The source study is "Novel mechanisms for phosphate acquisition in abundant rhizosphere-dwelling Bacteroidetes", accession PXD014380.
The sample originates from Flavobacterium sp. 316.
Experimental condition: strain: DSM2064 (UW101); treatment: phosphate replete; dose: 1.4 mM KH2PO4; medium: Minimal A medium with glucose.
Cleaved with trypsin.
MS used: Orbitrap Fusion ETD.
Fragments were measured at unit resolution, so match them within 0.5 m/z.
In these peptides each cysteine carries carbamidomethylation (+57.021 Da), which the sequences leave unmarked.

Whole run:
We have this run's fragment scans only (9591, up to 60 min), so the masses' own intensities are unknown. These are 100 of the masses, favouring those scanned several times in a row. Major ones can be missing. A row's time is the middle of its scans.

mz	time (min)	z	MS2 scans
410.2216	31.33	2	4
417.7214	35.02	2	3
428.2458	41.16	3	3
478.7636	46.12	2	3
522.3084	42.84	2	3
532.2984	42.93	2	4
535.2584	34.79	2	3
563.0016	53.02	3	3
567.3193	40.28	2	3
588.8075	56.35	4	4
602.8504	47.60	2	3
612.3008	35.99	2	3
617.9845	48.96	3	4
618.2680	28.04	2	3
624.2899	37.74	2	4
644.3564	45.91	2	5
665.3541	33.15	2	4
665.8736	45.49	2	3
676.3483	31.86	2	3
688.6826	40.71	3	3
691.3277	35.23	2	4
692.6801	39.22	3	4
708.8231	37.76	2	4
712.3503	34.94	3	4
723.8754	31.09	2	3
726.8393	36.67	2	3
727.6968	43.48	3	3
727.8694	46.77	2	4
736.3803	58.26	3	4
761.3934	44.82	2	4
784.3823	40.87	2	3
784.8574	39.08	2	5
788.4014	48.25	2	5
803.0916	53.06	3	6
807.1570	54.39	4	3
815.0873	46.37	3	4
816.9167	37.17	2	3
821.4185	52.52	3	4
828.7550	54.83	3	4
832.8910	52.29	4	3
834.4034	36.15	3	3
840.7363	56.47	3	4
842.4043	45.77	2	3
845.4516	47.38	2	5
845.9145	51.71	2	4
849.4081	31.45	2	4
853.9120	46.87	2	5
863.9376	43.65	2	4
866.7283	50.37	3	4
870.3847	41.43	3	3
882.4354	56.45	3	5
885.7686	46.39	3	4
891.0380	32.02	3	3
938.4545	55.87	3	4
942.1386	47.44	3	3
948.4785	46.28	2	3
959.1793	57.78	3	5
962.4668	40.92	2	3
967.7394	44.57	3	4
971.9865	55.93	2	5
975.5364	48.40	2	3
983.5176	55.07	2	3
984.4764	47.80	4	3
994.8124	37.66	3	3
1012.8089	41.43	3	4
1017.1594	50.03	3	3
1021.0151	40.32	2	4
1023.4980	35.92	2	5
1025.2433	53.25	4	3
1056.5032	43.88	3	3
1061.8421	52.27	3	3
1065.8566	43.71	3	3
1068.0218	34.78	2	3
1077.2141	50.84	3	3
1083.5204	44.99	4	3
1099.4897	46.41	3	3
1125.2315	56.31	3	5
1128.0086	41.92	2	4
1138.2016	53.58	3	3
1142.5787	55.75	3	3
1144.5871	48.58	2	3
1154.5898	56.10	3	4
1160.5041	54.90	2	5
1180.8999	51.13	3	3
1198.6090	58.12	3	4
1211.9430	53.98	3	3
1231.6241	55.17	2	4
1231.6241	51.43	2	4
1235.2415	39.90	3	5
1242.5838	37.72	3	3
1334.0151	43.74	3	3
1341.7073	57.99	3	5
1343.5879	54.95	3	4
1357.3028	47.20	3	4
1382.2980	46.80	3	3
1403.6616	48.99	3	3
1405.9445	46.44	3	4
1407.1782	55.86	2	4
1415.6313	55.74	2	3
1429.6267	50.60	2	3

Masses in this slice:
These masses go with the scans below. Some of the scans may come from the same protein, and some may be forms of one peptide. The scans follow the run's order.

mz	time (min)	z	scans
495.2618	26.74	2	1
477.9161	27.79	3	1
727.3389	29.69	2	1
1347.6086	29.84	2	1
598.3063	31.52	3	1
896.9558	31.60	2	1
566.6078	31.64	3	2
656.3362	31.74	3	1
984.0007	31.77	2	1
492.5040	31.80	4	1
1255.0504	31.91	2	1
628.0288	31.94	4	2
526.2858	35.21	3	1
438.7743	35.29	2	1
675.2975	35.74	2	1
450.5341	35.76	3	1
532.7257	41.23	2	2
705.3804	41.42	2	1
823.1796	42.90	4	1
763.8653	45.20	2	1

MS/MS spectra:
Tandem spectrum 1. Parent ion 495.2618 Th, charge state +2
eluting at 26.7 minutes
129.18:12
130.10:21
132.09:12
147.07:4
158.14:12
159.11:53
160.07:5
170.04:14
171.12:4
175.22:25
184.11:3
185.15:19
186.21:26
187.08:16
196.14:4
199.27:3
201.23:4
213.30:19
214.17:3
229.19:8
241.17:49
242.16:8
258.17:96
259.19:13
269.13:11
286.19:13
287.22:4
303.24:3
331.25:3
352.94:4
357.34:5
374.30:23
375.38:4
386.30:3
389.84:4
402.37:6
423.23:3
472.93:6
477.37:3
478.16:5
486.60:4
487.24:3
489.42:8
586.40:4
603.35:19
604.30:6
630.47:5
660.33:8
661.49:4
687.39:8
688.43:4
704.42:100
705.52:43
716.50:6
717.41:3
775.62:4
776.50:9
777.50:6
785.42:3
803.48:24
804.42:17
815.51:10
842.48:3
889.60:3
Fragment annotation: 175.22 -> y1 +R, 303.24 -> y2 +K, 374.30 -> y3 +A, 489.42 -> y4 +D, 603.35 -> y5 +N, 704.42 -> y6 +T, 803.48 -> y7 +V, 402.37 -> y7²⁺, 286.19 -> b2 +WV, 687.39 -> b6, 815.51 -> b7 +K, 158.14 -> y1-NH3, 357.34 -> y3-NH3, 586.40 -> y5-NH3, 785.42 -> y7-H2O, 269.13 -> b2-NH3, 258.17 -> a2, 375.38 -> y3 13C, 604.30 -> y5 13C, 688.43 -> b6 13C, 705.52 -> y6 13C
ID: WVTNDAKR
ID confidence: 0.99
From: Polysaccharide lyase 14 domain-containing protein (BB050_04012, A0AAC9GJX1, Flavobacterium anhuiense)

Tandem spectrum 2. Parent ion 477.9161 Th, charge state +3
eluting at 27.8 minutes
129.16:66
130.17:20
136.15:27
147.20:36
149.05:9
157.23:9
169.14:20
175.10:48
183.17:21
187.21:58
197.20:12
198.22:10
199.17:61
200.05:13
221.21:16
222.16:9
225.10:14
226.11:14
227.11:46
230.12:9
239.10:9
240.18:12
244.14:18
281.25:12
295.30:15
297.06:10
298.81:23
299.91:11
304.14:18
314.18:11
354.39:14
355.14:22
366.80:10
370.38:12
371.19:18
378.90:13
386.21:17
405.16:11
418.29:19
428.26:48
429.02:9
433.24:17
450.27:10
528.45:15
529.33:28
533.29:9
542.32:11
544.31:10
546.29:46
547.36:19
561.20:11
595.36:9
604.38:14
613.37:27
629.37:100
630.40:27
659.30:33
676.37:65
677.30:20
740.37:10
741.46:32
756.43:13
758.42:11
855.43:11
Fragment annotation: 175.10 -> y1 +R, 418.29 -> y3 +KD, 546.29 -> y4 +Q, 659.30 -> y5 +I, 756.43 -> y6 +P, 378.90 -> y6²⁺, 304.14 -> b2 +RF, 433.24 -> b3 +E, 561.20 -> b4 +Q, 281.25 -> b4²⁺, 676.37 -> b5 +D, 629.37 -> b10²⁺, 129.16 -> a1, 533.29 -> a4, 547.36 -> y4 13C, 677.30 -> b5 13C
ID: RFEQDPIQKDR
ID confidence: 0.99
From: Type VI secretion system contractile sheath protein TssC (EJB19_15125, A0AA94JNI0, Flavobacterium columnare)

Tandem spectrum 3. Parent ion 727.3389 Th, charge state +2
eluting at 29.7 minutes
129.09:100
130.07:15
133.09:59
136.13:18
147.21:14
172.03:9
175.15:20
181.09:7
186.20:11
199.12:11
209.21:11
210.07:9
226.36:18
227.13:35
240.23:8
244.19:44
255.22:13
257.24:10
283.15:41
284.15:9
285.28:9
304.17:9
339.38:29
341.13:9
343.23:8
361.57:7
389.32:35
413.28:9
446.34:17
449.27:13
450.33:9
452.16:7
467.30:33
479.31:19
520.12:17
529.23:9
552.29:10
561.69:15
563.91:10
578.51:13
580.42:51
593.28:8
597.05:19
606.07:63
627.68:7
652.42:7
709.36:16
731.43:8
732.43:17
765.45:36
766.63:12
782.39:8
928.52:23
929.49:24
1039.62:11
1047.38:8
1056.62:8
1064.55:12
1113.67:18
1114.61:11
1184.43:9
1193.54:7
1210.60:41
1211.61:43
Fragment annotation: 147.21 -> y1 +K, 479.31 -> y4 +FGK, 765.45 -> y7 +GND, 928.52 -> y8 +Y, 1056.62 -> y9 +Q, 1113.67 -> y10 +G, 1210.60 -> y11 +P, 606.07 -> y11²⁺, 244.19 -> b2 +DQ, 341.13 -> b3 +P, 129.09 -> y1-H2O, 257.24 -> y2-H2O, 1193.54 -> y11-NH3, 227.13 -> b2-NH3, 136.13 -> Imm-Y, 766.63 -> y7 13C, 1114.61 -> y10 13C
ID: DQPGQYGNDFGKK
ID confidence: 0.99
From: Polysaccharide lyase 14 domain-containing protein (BB050_04012, A0AAC9GJX1, Flavobacterium anhuiense)

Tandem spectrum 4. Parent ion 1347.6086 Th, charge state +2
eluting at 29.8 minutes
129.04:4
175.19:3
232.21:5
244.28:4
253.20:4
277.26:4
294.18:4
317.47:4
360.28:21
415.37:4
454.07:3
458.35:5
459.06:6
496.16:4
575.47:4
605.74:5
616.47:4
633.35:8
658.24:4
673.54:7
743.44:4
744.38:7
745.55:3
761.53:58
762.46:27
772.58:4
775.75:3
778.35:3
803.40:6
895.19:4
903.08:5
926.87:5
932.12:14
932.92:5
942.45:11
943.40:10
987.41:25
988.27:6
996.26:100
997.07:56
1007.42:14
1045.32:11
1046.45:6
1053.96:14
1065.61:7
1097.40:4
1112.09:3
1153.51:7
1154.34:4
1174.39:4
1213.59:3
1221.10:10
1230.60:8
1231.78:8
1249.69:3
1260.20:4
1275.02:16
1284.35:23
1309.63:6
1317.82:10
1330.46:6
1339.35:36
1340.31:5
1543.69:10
Fragment annotation: 360.28 -> y3 +RGK, 633.35 -> y6 +TGD, 761.53 -> y8 +GA, 996.26 -> y19²⁺, 1053.96 -> y20²⁺ +D, 458.35 -> y4-NH3, 616.47 -> y6-NH3, 743.44 -> y8-H2O, 744.38 -> y8-NH3, 1230.60 -> b13-NH3, 745.55 -> y8-NH3 13C, 762.46 -> y8 13C
ID: AGGSGGSDDHRYSNLIGSSDGATGDRGK
ID confidence: 0.90
From: Pectate lyase (SAMN02927916_1365, A0ABY0LHB7, Flavobacterium anhuiense)

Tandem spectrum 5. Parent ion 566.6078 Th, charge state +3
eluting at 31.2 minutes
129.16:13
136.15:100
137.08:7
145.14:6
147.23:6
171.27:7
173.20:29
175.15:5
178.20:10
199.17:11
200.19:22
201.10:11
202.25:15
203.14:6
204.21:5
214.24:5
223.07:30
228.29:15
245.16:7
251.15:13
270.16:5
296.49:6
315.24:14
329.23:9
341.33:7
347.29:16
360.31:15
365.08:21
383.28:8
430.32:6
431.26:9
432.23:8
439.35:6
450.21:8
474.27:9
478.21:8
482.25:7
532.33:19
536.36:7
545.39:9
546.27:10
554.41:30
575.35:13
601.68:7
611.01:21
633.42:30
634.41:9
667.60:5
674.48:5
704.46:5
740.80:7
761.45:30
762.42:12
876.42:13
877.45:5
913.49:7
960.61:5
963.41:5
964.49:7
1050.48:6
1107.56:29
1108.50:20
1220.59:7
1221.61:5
Relative to scan 4, the neutral mass is about 996.40 Da lighter. The peaks in common include that scan's y3, y6 and y8.
Fragment annotation: 147.23 -> y1 +K, 360.31 -> y3 +RG, 532.33 -> y5 +GD, 633.42 -> y6 +T, 704.46 -> y7 +A, 761.45 -> y8 +G, 876.42 -> y9 +D, 963.41 -> y10 +S, 482.25 -> y10²⁺, 1050.48 -> y11 +S, 1107.56 -> y12 +G, 554.41 -> y12²⁺, 1220.59 -> y13 +I, 611.01 -> y13²⁺, 667.60 -> y14²⁺ +L, 251.15 -> b2 +YS, 365.08 -> b3 +N, 478.21 -> b4 +L, 129.16 -> y1-H2O, 545.39 -> y12-H2O²⁺, 223.07 -> a2, 136.15 -> Imm-Y, 634.41 -> y6 13C, 762.42 -> y8 13C, 877.45 -> y9 13C, 1108.50 -> y12 13C, 1221.61 -> y13 13C
ID: YSNLIGSSDGATGDRGK
ID confidence: 0.99
From: Pectate lyase (SAMN02927916_1365, A0ABY0LHB7, Flavobacterium anhuiense)

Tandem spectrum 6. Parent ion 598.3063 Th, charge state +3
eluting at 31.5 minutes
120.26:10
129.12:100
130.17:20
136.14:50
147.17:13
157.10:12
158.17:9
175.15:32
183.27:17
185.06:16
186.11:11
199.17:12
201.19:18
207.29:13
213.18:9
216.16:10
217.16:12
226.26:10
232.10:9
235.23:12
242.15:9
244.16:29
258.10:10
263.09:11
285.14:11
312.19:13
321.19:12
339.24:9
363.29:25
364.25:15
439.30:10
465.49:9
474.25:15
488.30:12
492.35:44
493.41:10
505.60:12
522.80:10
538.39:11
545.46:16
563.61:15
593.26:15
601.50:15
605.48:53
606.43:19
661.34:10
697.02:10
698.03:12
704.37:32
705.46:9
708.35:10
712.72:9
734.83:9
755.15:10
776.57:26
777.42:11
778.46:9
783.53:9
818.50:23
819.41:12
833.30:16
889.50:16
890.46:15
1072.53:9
Fragment annotation: 175.15 -> y1 +R, 363.29 -> y3 +TS, 492.35 -> y4 +E, 605.48 -> y5 +L, 704.37 -> y6 +V, 818.50 -> y7 +N, 889.50 -> y8 +A, 776.57 -> y13²⁺, 833.30 -> y14²⁺ +L, 661.34 -> b5, 488.30 -> b8²⁺ +DKA, 545.46 -> b9²⁺ +N, 474.25 -> y4-H2O, 493.41 -> y4 13C, 606.43 -> y5 13C, 705.46 -> y6 13C, 819.41 -> y7 13C
ID: KLCCVDKANVLETSR
ID confidence: 0.99
From: 3-isopropylmalate dehydrogenase (leuB, A0ABY0L8E1, Flavobacterium anhuiense)

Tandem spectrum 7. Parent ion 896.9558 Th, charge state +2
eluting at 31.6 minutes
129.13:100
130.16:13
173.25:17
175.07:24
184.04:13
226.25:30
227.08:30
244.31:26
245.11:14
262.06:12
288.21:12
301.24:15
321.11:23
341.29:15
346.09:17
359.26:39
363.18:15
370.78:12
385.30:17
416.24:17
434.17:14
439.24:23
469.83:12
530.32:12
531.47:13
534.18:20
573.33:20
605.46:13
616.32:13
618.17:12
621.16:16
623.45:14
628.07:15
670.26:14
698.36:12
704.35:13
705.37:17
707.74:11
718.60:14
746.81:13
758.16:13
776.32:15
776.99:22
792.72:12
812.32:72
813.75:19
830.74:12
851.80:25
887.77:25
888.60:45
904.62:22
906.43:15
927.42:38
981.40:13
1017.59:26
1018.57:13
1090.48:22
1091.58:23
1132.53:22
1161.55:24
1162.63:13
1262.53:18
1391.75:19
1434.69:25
The same neutral mass as scan 6, in a different charge state and at about the same time. The peaks in common include scan 6's y1, y3, y5 and y6.
Fragment annotation: 175.07 -> y1 +R, 262.06 -> y2 +S, 363.18 -> y3 +T, 605.46 -> y5 +LE, 704.35 -> y6 +V, 1017.59 -> y9 +KAN, 1132.53 -> y10 +D, 616.32 -> y11²⁺ +V, 1391.75 -> y12 +C, 776.32 -> b6, 904.62 -> b7 +K, 385.30 -> b3-NH3, 534.18 -> a4, 1018.57 -> y9 13C
ID: KLCCVDKANVLETSR
ID confidence: 0.99
From: 3-isopropylmalate dehydrogenase (leuB, A0ABY0L8E1, Flavobacterium anhuiense)

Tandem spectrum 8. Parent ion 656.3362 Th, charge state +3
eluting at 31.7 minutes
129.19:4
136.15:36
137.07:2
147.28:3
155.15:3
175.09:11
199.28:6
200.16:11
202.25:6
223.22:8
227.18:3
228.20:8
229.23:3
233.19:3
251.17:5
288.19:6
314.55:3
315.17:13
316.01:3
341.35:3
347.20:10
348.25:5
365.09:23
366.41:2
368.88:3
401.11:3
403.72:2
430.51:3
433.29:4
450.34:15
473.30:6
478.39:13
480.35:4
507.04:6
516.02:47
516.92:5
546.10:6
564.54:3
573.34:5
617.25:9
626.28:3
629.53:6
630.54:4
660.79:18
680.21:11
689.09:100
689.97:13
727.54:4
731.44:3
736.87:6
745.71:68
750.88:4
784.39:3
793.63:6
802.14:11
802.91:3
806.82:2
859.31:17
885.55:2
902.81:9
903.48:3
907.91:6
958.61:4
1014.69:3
Relative to scan 5, this peptide measures about 269.19 Da heavier. Recurring here: that scan's b2 and b3. Moved by the same mass, divided by the ion's charge: that scan's y3 to 629.53 (y5 here), y10²⁺ to 617.25 (y12²⁺ here), y12²⁺ to 689.09 (y14²⁺ here), y13²⁺ to 745.71 (y15²⁺ here), y14²⁺ to 802.14 (y16²⁺ here).
Fragment annotation: 175.09 -> y1 +R, 288.19 -> y2 +L, 473.30 -> y4 +GK, 629.53 -> y5 +R, 315.17 -> y5²⁺, 516.02 -> y10²⁺, 617.25 -> y12²⁺ +SD, 689.09 -> y14²⁺ +GS, 745.71 -> y15²⁺ +I, 802.14 -> y16²⁺ +L, 859.31 -> y17²⁺ +N, 902.81 -> y18²⁺ +S, 251.17 -> b2 +YS, 365.09 -> b3 +N, 885.55 -> y8-NH3, 233.19 -> b2-H2O, 347.20 -> b3-H2O, 223.22 -> a2, 450.34 -> a4, 478.39 -> b4 or y9-H2O²⁺, 660.79 -> y13²⁺ or b14-H2O²⁺, 680.21 -> y14-H2O²⁺ or y14-NH3²⁺, 136.15 -> Imm-Y
ID: YSNLIGSSDGATGDRGKLR
ID confidence: 0.99
From: Pectate lyase (SAMN02927916_1365, A0ABY0LHB7, Flavobacterium anhuiense)

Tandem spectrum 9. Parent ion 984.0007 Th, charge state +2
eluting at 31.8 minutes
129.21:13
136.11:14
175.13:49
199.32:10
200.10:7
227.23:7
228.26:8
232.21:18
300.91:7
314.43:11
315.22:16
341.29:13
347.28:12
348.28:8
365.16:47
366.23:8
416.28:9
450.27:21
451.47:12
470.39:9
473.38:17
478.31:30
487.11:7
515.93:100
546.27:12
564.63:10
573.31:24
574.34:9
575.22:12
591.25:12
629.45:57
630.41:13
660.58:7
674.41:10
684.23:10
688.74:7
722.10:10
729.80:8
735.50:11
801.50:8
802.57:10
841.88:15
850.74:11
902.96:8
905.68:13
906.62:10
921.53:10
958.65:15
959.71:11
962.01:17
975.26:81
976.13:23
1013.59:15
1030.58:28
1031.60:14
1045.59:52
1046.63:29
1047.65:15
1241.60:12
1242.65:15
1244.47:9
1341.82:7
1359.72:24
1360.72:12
The same neutral mass as scan 8, in a different charge state and at about the same time. Shared peaks include that scan's b3, y1, y4, y5, y10²⁺ and y14²⁺.
Fragment annotation: 175.13 -> y1 +R, 416.28 -> y3 +KL, 473.38 -> y4 +G, 629.45 -> y5 +R, 801.50 -> y7 +GD, 487.11 -> y9²⁺ +AT, 1030.58 -> y10 +G, 515.93 -> y10²⁺, 660.58 -> y13²⁺ +SSD, 688.74 -> y14²⁺ +G, 365.16 -> b3 +YSN, 478.31 -> b4 +L, 591.25 -> b5 +I, 735.50 -> b7 +GS, 1013.59 -> y10-NH3, 1359.72 -> y14-NH3, 347.28 -> b3-H2O, 573.31 -> b5-H2O, 450.27 -> a4, 975.26 -> prec-H2O²⁺, 366.23 -> b3 13C, 1031.60 -> y10 13C, 1360.72 -> y14-NH3 13C
ID: YSNLIGSSDGATGDRGKLR
ID confidence: 0.99
From: Pectate lyase (SAMN02927916_1365, A0ABY0LHB7, Flavobacterium anhuiense)

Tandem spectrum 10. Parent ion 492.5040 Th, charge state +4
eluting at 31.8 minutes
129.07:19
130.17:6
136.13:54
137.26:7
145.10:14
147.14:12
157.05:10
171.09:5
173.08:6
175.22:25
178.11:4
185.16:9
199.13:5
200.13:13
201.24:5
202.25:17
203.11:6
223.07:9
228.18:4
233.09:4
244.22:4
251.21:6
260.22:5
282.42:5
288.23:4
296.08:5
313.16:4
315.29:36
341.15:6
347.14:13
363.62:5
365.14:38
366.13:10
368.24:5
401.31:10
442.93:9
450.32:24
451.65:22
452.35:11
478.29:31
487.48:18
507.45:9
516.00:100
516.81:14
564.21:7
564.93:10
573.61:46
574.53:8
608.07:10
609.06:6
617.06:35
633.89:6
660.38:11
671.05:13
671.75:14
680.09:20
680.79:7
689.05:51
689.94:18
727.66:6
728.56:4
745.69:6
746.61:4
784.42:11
Same neutral mass as scan 9, in a different charge state and at about the same time. The peaks in common include that scan's b3, b4, y1, y9²⁺, y10²⁺, y13²⁺ and y14²⁺.
Fragment annotation: 175.22 -> y1 +R, 288.23 -> y2 +L, 315.29 -> y5²⁺ +RGK, 401.31 -> y7²⁺ +GD, 487.48 -> y9²⁺ +AT, 516.00 -> y10²⁺ +G, 573.61 -> y11²⁺ +D, 617.06 -> y12²⁺ +S, 660.38 -> y13²⁺ +S, 689.05 -> y14²⁺ +G, 745.69 -> y15²⁺ +I, 251.21 -> b2 +YS, 365.14 -> b3 +N, 478.29 -> b4 +L, 157.05 -> y1-H2O, 784.42 -> y7-NH3, 233.09 -> b2-H2O, 347.14 -> b3-H2O, 223.07 -> a2, 450.32 -> a4, 136.13 -> Imm-Y, 366.13 -> b3 13C
ID: YSNLIGSSDGATGDRGKLR
ID confidence: 0.99
From: Pectate lyase (SAMN02927916_1365, A0ABY0LHB7, Flavobacterium anhuiense)

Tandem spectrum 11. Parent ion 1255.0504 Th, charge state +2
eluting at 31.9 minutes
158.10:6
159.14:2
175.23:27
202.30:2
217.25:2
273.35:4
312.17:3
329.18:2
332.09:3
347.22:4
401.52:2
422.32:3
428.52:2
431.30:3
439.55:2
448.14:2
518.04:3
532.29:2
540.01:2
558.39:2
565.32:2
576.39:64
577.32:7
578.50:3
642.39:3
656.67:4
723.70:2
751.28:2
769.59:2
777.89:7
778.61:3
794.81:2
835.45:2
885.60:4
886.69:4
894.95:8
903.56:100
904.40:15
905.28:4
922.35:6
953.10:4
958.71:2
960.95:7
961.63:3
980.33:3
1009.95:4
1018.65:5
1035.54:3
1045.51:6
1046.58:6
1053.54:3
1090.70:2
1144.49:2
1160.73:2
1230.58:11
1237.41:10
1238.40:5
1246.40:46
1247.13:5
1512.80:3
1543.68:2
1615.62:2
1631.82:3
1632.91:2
Relative to scan 4, this peptide measures about 185.12 Da lighter. Moved by the same mass, divided by the ion's charge: that scan's y3 to 175.23 (y1 here), y6 to 448.14 (y4 here), y8 to 576.39 (y6 here), y19²⁺ to 903.56 (y17²⁺ here), y20²⁺ to 960.95 (y18²⁺ here).
Fragment annotation: 175.23 -> y1 +R, 347.22 -> y3 +GD, 448.14 -> y4 +T, 576.39 -> y6 +GA, 778.61 -> y8 +SD, 922.35 -> y10 +GS, 1035.54 -> y11 +I, 1512.80 -> y15, 903.56 -> y17²⁺ +HR, 960.95 -> y18²⁺ +D, 1160.73 -> b12, 431.30 -> y4-NH3, 558.39 -> y6-H2O, 312.17 -> b5-H2O, 980.33 -> b11-NH3, 1230.58 -> b13-NH3, 1246.40 -> prec-H2O²⁺, 577.32 -> y6 13C
ID: AGGSGGSDDHRYSNLIGSSDGATGDR
ID confidence: 0.99
From: Pectate lyase (SAMN02927916_1365, A0ABY0LHB7, Flavobacterium anhuiense)

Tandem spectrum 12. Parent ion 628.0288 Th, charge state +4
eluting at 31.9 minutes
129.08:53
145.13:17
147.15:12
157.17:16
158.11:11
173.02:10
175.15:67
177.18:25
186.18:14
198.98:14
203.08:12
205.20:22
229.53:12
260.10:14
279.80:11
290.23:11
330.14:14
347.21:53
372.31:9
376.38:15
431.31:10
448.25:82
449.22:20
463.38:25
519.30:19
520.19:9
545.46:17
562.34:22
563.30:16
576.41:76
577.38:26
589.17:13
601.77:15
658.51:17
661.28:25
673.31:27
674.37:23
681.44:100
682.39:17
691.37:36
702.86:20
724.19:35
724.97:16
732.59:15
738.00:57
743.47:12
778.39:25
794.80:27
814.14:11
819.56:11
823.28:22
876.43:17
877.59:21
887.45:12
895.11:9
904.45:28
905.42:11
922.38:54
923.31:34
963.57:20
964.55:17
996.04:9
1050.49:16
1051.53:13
Same neutral mass as scan 11, at another charge and at about the same time. Recurring here: scan 11's y1, y3, y4, y6, y8 and y10.
Fragment annotation: 175.15 -> y1 +R, 290.23 -> y2 +D, 347.21 -> y3 +G, 448.25 -> y4 +T, 519.30 -> y5 +A, 576.41 -> y6 +G, 691.37 -> y7 +D, 778.39 -> y8 +S, 922.38 -> y10 +GS, 129.08 -> b2 +AG, 186.18 -> b3 +G, 330.14 -> b5 +SG, 589.17 -> b8 +GSD, 681.44 -> b14²⁺, 738.00 -> b15²⁺ +L, 996.04 -> b21²⁺, 157.17 -> y1-H2O, 904.45 -> y10-H2O, 823.28 -> b10-H2O or b17²⁺, 449.22 -> y4 13C, 577.38 -> y6 13C, 923.31 -> y10 13C
ID: AGGSGGSDDHRYSNLIGSSDGATGDR
ID confidence: 0.99
From: Pectate lyase (SAMN02927916_1365, A0ABY0LHB7, Flavobacterium anhuiense)

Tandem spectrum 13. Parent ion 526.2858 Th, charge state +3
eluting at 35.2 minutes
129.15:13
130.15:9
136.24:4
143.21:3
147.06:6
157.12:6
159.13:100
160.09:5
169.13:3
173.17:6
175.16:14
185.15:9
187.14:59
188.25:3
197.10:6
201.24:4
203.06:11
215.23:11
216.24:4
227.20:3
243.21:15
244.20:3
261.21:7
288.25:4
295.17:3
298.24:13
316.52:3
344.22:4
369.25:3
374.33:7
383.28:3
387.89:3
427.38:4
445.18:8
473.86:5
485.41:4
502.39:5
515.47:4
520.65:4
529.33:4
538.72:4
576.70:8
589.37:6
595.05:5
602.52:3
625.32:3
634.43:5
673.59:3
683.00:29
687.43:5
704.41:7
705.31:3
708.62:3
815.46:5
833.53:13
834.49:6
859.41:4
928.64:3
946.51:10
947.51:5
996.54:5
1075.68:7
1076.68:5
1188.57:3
Fragment annotation: 147.06 -> y1 +K, 261.21 -> y2 +N, 374.33 -> y3 +I, 589.37 -> y5 +SK, 704.41 -> y6 +N[Deamidated], 833.53 -> y7 +E, 946.51 -> y8 +I, 473.86 -> y8²⁺, 595.05 -> y10²⁺ +IE, 187.14 -> b2 +SV, 288.25 -> b3 +T, 602.52 -> b11²⁺, 129.15 -> y1-H2O, 243.21 -> y2-H2O, 815.46 -> y7-H2O, 169.13 -> b2-H2O, 159.13 -> a2, 705.31 -> y6 13C, 834.49 -> y7 13C, 947.51 -> y8 13C
ID: SVTTIEIEN[Deamidated]SKINK
ID confidence: 0.99
From: Putative periplasmic protein (DUF2271) (NU08_2074, A0A444VZ46, Flavobacterium anhuiense)

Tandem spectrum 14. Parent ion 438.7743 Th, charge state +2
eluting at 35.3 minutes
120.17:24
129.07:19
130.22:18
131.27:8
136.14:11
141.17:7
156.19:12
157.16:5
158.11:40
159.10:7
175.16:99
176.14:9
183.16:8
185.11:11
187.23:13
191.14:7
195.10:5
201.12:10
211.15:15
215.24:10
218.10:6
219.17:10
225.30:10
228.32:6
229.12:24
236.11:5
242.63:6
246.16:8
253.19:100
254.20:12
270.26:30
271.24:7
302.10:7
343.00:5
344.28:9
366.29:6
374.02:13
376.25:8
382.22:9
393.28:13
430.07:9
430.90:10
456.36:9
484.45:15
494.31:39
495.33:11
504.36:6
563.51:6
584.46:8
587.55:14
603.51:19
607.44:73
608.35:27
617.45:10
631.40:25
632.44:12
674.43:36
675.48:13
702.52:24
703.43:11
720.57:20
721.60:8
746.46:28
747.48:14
Fragment annotation: 175.16 -> y1 +R, 246.16 -> y2 +A, 393.28 -> y3 +F, 494.31 -> y4 +T, 607.44 -> y5 +I, 270.26 -> b2 +LR, 484.45 -> b4 +IT, 631.40 -> b5 +F, 702.52 -> b6 +A, 158.11 -> y1-NH3, 228.32 -> y2-H2O, 376.25 -> y3-NH3, 746.46 -> y6-NH3, 253.19 -> b2-NH3, 366.29 -> b3-NH3, 430.07 -> prec-H2O²⁺, 120.17 -> Imm-F, 495.33 -> y4 13C, 608.35 -> y5 13C, 632.44 -> b5 13C, 703.43 -> b6 13C, 747.48 -> y6-NH3 13C
ID: LRITFAR
ID confidence: 0.99
From: Pectate lyase (SAMN02927916_1365, A0ABY0LHB7, Flavobacterium anhuiense)

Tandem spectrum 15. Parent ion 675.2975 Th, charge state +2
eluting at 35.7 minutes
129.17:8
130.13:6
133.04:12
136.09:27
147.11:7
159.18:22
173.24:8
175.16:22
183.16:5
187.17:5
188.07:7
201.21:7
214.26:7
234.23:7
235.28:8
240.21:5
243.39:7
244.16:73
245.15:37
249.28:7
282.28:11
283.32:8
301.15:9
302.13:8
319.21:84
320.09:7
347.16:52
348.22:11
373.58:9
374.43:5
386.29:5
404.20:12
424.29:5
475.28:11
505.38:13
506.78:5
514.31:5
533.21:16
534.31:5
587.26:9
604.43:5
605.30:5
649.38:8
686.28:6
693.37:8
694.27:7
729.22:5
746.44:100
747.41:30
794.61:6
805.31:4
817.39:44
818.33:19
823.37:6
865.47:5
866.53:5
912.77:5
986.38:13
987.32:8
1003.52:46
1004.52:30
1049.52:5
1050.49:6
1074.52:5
Fragment annotation: 175.16 -> y1 +R, 649.38 -> y5, 746.44 -> y6 +P, 373.58 -> y6²⁺, 817.39 -> y7 +A, 1003.52 -> y8 +W, 347.16 -> b2 +CW, 533.21 -> b3 +W, 587.26 -> b4-NH3, 133.04 -> a1, 319.21 -> a2, 505.38 -> a3, 159.18 -> Imm-W, 534.31 -> b3 13C, 747.41 -> y6 13C, 818.33 -> y7 13C, 1004.52 -> y8 13C
ID: CWWAPGCKER
ID confidence: 0.99
From: Pectate lyase (SAMN02927916_1365, A0ABY0LHB7, Flavobacterium anhuiense)

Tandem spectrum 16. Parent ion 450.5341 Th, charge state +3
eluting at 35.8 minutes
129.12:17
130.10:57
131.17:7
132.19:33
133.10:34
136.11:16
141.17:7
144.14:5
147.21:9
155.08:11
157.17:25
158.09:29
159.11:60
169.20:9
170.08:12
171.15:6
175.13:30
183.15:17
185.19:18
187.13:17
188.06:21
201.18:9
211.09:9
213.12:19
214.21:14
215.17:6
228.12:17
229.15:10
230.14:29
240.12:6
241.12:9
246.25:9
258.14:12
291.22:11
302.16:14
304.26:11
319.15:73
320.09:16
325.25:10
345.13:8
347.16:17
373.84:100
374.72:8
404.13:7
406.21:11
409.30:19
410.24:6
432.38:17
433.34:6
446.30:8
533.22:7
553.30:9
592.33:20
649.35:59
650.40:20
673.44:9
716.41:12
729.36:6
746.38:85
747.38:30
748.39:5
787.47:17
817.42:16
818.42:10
The same neutral mass as scan 15, at another charge and at about the same time. The peaks in common include that scan's b2, b3, y1, y5, y6, y6²⁺ and y7.
Fragment annotation: 175.13 -> y1 +R, 304.26 -> y2 +E, 432.38 -> y3 +K, 592.33 -> y4 +C, 649.35 -> y5 +G, 325.25 -> y5²⁺, 746.38 -> y6 +P, 373.84 -> y6²⁺, 817.42 -> y7 +A, 409.30 -> y7²⁺, 347.16 -> b2 +CW, 533.22 -> b3 +W, 157.17 -> y1-H2O, 158.09 -> y1-NH3, 729.36 -> y6-NH3, 133.10 -> a1, 319.15 -> a2, 159.11 -> Imm-W, 433.34 -> y3 13C, 650.40 -> y5 13C, 747.38 -> y6 13C, 818.42 -> y7 13C
ID: CWWAPGCKER
ID confidence: 0.99
From: Pectate lyase (SAMN02927916_1365, A0ABY0LHB7, Flavobacterium anhuiense)

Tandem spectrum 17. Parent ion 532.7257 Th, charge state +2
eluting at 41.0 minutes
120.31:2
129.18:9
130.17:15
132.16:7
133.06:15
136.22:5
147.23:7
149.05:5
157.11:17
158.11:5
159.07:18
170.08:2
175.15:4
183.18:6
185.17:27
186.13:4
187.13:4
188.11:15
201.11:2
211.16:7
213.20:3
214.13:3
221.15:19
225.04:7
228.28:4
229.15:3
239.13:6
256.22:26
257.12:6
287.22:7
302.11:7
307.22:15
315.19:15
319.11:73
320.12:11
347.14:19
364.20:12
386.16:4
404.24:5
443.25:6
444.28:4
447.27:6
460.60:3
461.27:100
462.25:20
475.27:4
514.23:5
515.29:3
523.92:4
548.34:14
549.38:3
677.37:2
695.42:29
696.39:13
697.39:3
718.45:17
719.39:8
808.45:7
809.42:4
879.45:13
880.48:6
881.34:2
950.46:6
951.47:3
Relative to scan 15, the neutral mass is about 285.14 Da lighter. Shared peaks include scan 15's b2. Moved by the same mass: scan 15's y5 to 364.20 (y3 here), y6 to 461.27 (y4 here), y8 to 718.45 (y6 here).
Fragment annotation: 147.23 -> y1 +K, 307.22 -> y2 +C, 364.20 -> y3 +G, 461.27 -> y4 +P, 718.45 -> y6 +WA, 347.14 -> b2 +CW, 129.18 -> y1-H2O, 130.17 -> y1-NH3, 443.25 -> y4-H2O, 133.06 -> a1, 319.11 -> a2, 523.92 -> prec-H2O²⁺, 159.07 -> Imm-W, 462.25 -> y4 13C, 719.39 -> y6 13C
ID: CWWAPGCK
ID confidence: 0.99
From: Pectate lyase (SAMN02927916_1365, A0ABY0LHB7, Flavobacterium anhuiense)

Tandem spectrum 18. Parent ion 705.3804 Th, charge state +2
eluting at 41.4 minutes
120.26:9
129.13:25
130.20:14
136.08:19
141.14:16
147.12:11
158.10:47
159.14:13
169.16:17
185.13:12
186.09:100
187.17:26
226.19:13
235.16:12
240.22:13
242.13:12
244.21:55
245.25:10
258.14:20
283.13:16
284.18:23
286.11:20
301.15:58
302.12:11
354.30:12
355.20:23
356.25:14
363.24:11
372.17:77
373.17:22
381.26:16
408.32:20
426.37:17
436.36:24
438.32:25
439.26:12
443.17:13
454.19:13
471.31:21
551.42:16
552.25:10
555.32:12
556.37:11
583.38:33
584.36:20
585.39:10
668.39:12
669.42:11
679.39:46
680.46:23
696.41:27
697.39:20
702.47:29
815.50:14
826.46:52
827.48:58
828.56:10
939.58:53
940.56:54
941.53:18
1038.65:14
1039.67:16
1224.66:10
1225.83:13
Fragment annotation: 147.12 -> y1 +K, 244.21 -> y2 +P, 381.26 -> y3 +H, 438.32 -> y4 +G, 551.42 -> y5 +I, 679.39 -> y7 +GA, 826.46 -> y8 +F, 939.58 -> y9 +L, 1038.65 -> y10 +V, 555.32 -> y11²⁺ +A, 1224.66 -> y12 +D, 186.09 -> b2 +NA, 301.15 -> b3 +D, 372.17 -> b4 +A, 471.31 -> b5 +V, 584.36 -> b6 +L, 129.13 -> y1-H2O, 226.19 -> y2-H2O, 363.24 -> y3-H2O, 169.16 -> b2-NH3, 283.13 -> b3-H2O, 284.18 -> b3-NH3, 355.20 -> b4-NH3, 454.19 -> b5-NH3, 158.10 -> a2, 443.17 -> a5, 696.41 -> prec-H2O²⁺, 120.26 -> Imm-F, 373.17 -> b4 13C, 585.39 -> b6 13C, 680.46 -> y7 13C
ID: NADAVLFGAIGHPK
ID confidence: 0.99
From: 3-isopropylmalate dehydrogenase (leuB, A0ABY0L8E1, Flavobacterium anhuiense)

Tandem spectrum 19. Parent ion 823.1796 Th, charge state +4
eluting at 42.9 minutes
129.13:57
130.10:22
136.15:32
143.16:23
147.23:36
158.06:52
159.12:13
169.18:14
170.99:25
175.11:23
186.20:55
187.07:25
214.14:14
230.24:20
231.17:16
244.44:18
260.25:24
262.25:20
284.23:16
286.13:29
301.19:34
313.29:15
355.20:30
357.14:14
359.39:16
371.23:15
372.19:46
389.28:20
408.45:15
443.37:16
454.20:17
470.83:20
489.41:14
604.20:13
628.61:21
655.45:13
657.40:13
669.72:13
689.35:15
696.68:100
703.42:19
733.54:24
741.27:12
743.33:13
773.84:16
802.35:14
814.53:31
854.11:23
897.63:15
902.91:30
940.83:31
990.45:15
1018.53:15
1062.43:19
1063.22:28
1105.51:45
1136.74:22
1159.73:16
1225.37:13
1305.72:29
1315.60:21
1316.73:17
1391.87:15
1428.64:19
Relative to scan 18, this peptide measures about 1879.94 Da heavier. The peaks in common include that scan's b2, b3, b4 and y1.
Fragment annotation: 147.23 -> y1 +K, 260.25 -> y2 +L, 470.83 -> y8²⁺, 1136.74 -> y10 +PV, 1391.87 -> y13 +PSA, 1159.73 -> y21²⁺, 854.11 -> y24³⁺ +GAI, 902.91 -> y25³⁺ +F, 186.20 -> b2 +NA, 301.19 -> b3 +D, 372.19 -> b4 +A, 129.13 -> y1-H2O, 169.18 -> b2-NH3, 355.20 -> b4-NH3, 454.20 -> b5-NH3, 158.06 -> a2, 696.68 -> b14²⁺ or y13²⁺, 136.15 -> Imm-Y
ID: NADAVLFGAIGHPKYDNDPSAPVRPEQGLLK
ID confidence: 0.99
From: 3-isopropylmalate dehydrogenase (leuB, A0ABY0L8E1, Flavobacterium anhuiense)

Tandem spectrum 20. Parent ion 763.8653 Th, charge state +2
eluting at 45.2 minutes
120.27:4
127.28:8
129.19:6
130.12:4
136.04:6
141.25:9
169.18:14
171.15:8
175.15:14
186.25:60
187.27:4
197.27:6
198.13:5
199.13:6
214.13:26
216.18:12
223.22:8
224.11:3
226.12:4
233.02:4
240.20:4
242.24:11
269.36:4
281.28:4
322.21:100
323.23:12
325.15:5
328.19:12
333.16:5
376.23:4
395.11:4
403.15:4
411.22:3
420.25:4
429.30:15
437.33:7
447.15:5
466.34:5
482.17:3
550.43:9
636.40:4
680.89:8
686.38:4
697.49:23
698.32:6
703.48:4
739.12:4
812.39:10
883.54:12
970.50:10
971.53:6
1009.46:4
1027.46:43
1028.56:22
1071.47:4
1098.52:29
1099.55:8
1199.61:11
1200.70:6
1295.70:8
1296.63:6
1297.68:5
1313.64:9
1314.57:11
Fragment annotation: 175.15 -> y1 +R, 322.21 -> y2 +F, 437.33 -> y3 +D, 550.43 -> y4 +I, 697.49 -> y5 +F, 812.39 -> y6 +D, 883.54 -> y7 +A, 1027.46 -> y9 +SG, 1098.52 -> y10 +A, 1199.61 -> y11 +T, 1313.64 -> y12 +N, 214.13 -> b2 +NV, 328.19 -> b3 +N, 429.30 -> b4 +T, 420.25 -> y3-NH3, 1009.46 -> y9-H2O, 1295.70 -> y12-H2O, 197.27 -> b2-NH3, 411.22 -> b4-H2O, 482.17 -> b5-H2O, 186.25 -> a2, 1028.56 -> y9 13C, 1099.55 -> y10 13C, 1200.70 -> y11 13C
ID: NVNTASGADFIDFR
ID confidence: 0.98
From: Fibronectin type III domain protein (BB050_02339, A0AAC9D024, Flavobacterium anhuiense)

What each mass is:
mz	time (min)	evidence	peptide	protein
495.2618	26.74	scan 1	WVTNDAKR	Polysaccharide lyase 14 domain-containing protein (A0AAC9GJX1)
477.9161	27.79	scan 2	RFEQDPIQKDR	Type VI secretion system contractile sheath protein TssC (A0AA94JNI0)
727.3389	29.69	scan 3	DQPGQYGNDFGKK	Polysaccharide lyase 14 domain-containing protein (A0AAC9GJX1)
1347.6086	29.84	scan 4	AGGSGGSDDHRYSNLIGSSDGATGDRGK	Pectate lyase (A0ABY0LHB7)
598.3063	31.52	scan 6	KLCCVDKANVLETSR	leuB
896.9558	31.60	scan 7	KLCCVDKANVLETSR	leuB
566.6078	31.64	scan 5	YSNLIGSSDGATGDRGK	Pectate lyase (A0ABY0LHB7)
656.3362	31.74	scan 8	YSNLIGSSDGATGDRGKLR	Pectate lyase (A0ABY0LHB7)
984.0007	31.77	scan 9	YSNLIGSSDGATGDRGKLR	Pectate lyase (A0ABY0LHB7)
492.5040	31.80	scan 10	YSNLIGSSDGATGDRGKLR	Pectate lyase (A0ABY0LHB7)
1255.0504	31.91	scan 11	AGGSGGSDDHRYSNLIGSSDGATGDR	Pectate lyase (A0ABY0LHB7)
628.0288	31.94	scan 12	AGGSGGSDDHRYSNLIGSSDGATGDR	Pectate lyase (A0ABY0LHB7)
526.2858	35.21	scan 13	SVTTIEIEN[Deamidated]SKINK	Putative periplasmic protein (DUF2271) (A0A444VZ46)
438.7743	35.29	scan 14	LRITFAR	Pectate lyase (A0ABY0LHB7)
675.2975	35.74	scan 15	CWWAPGCKER	Pectate lyase (A0ABY0LHB7)
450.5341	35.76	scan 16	CWWAPGCKER	Pectate lyase (A0ABY0LHB7)
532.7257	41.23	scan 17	CWWAPGCK	Pectate lyase (A0ABY0LHB7)
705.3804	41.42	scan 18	NADAVLFGAIGHPK	leuB
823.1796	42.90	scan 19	NADAVLFGAIGHPKYDNDPSAPVRPEQGLLK	leuB
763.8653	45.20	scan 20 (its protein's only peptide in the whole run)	NVNTASGADFIDFR	Fibronectin type III domain protein (A0AAC9D024) (rests on one peptide)

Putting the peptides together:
- Scans 1 and 3: 2 peptides of Polysaccharide lyase 14 domain-containing protein (BB050_04012, A0AAC9GJX1, Flavobacterium anhuiense). These scans cover residues 165-177 and 220-227 of its 263 residues.
- Scans 4, 5, 8, 9, 10, 11, 12, 14, 15, 16 and 17: 7 peptides of Pectate lyase (SAMN02927916_1365, A0ABY0LHB7, Flavobacterium anhuiense). These scans cover residues 217-261 of its 372 residues.
- Scans 6, 7, 18 and 19: 3 peptides of 3-isopropylmalate dehydrogenase (leuB, A0ABY0L8E1, Flavobacterium anhuiense). These scans cover residues 65-95 and 183-197 of its 351 residues.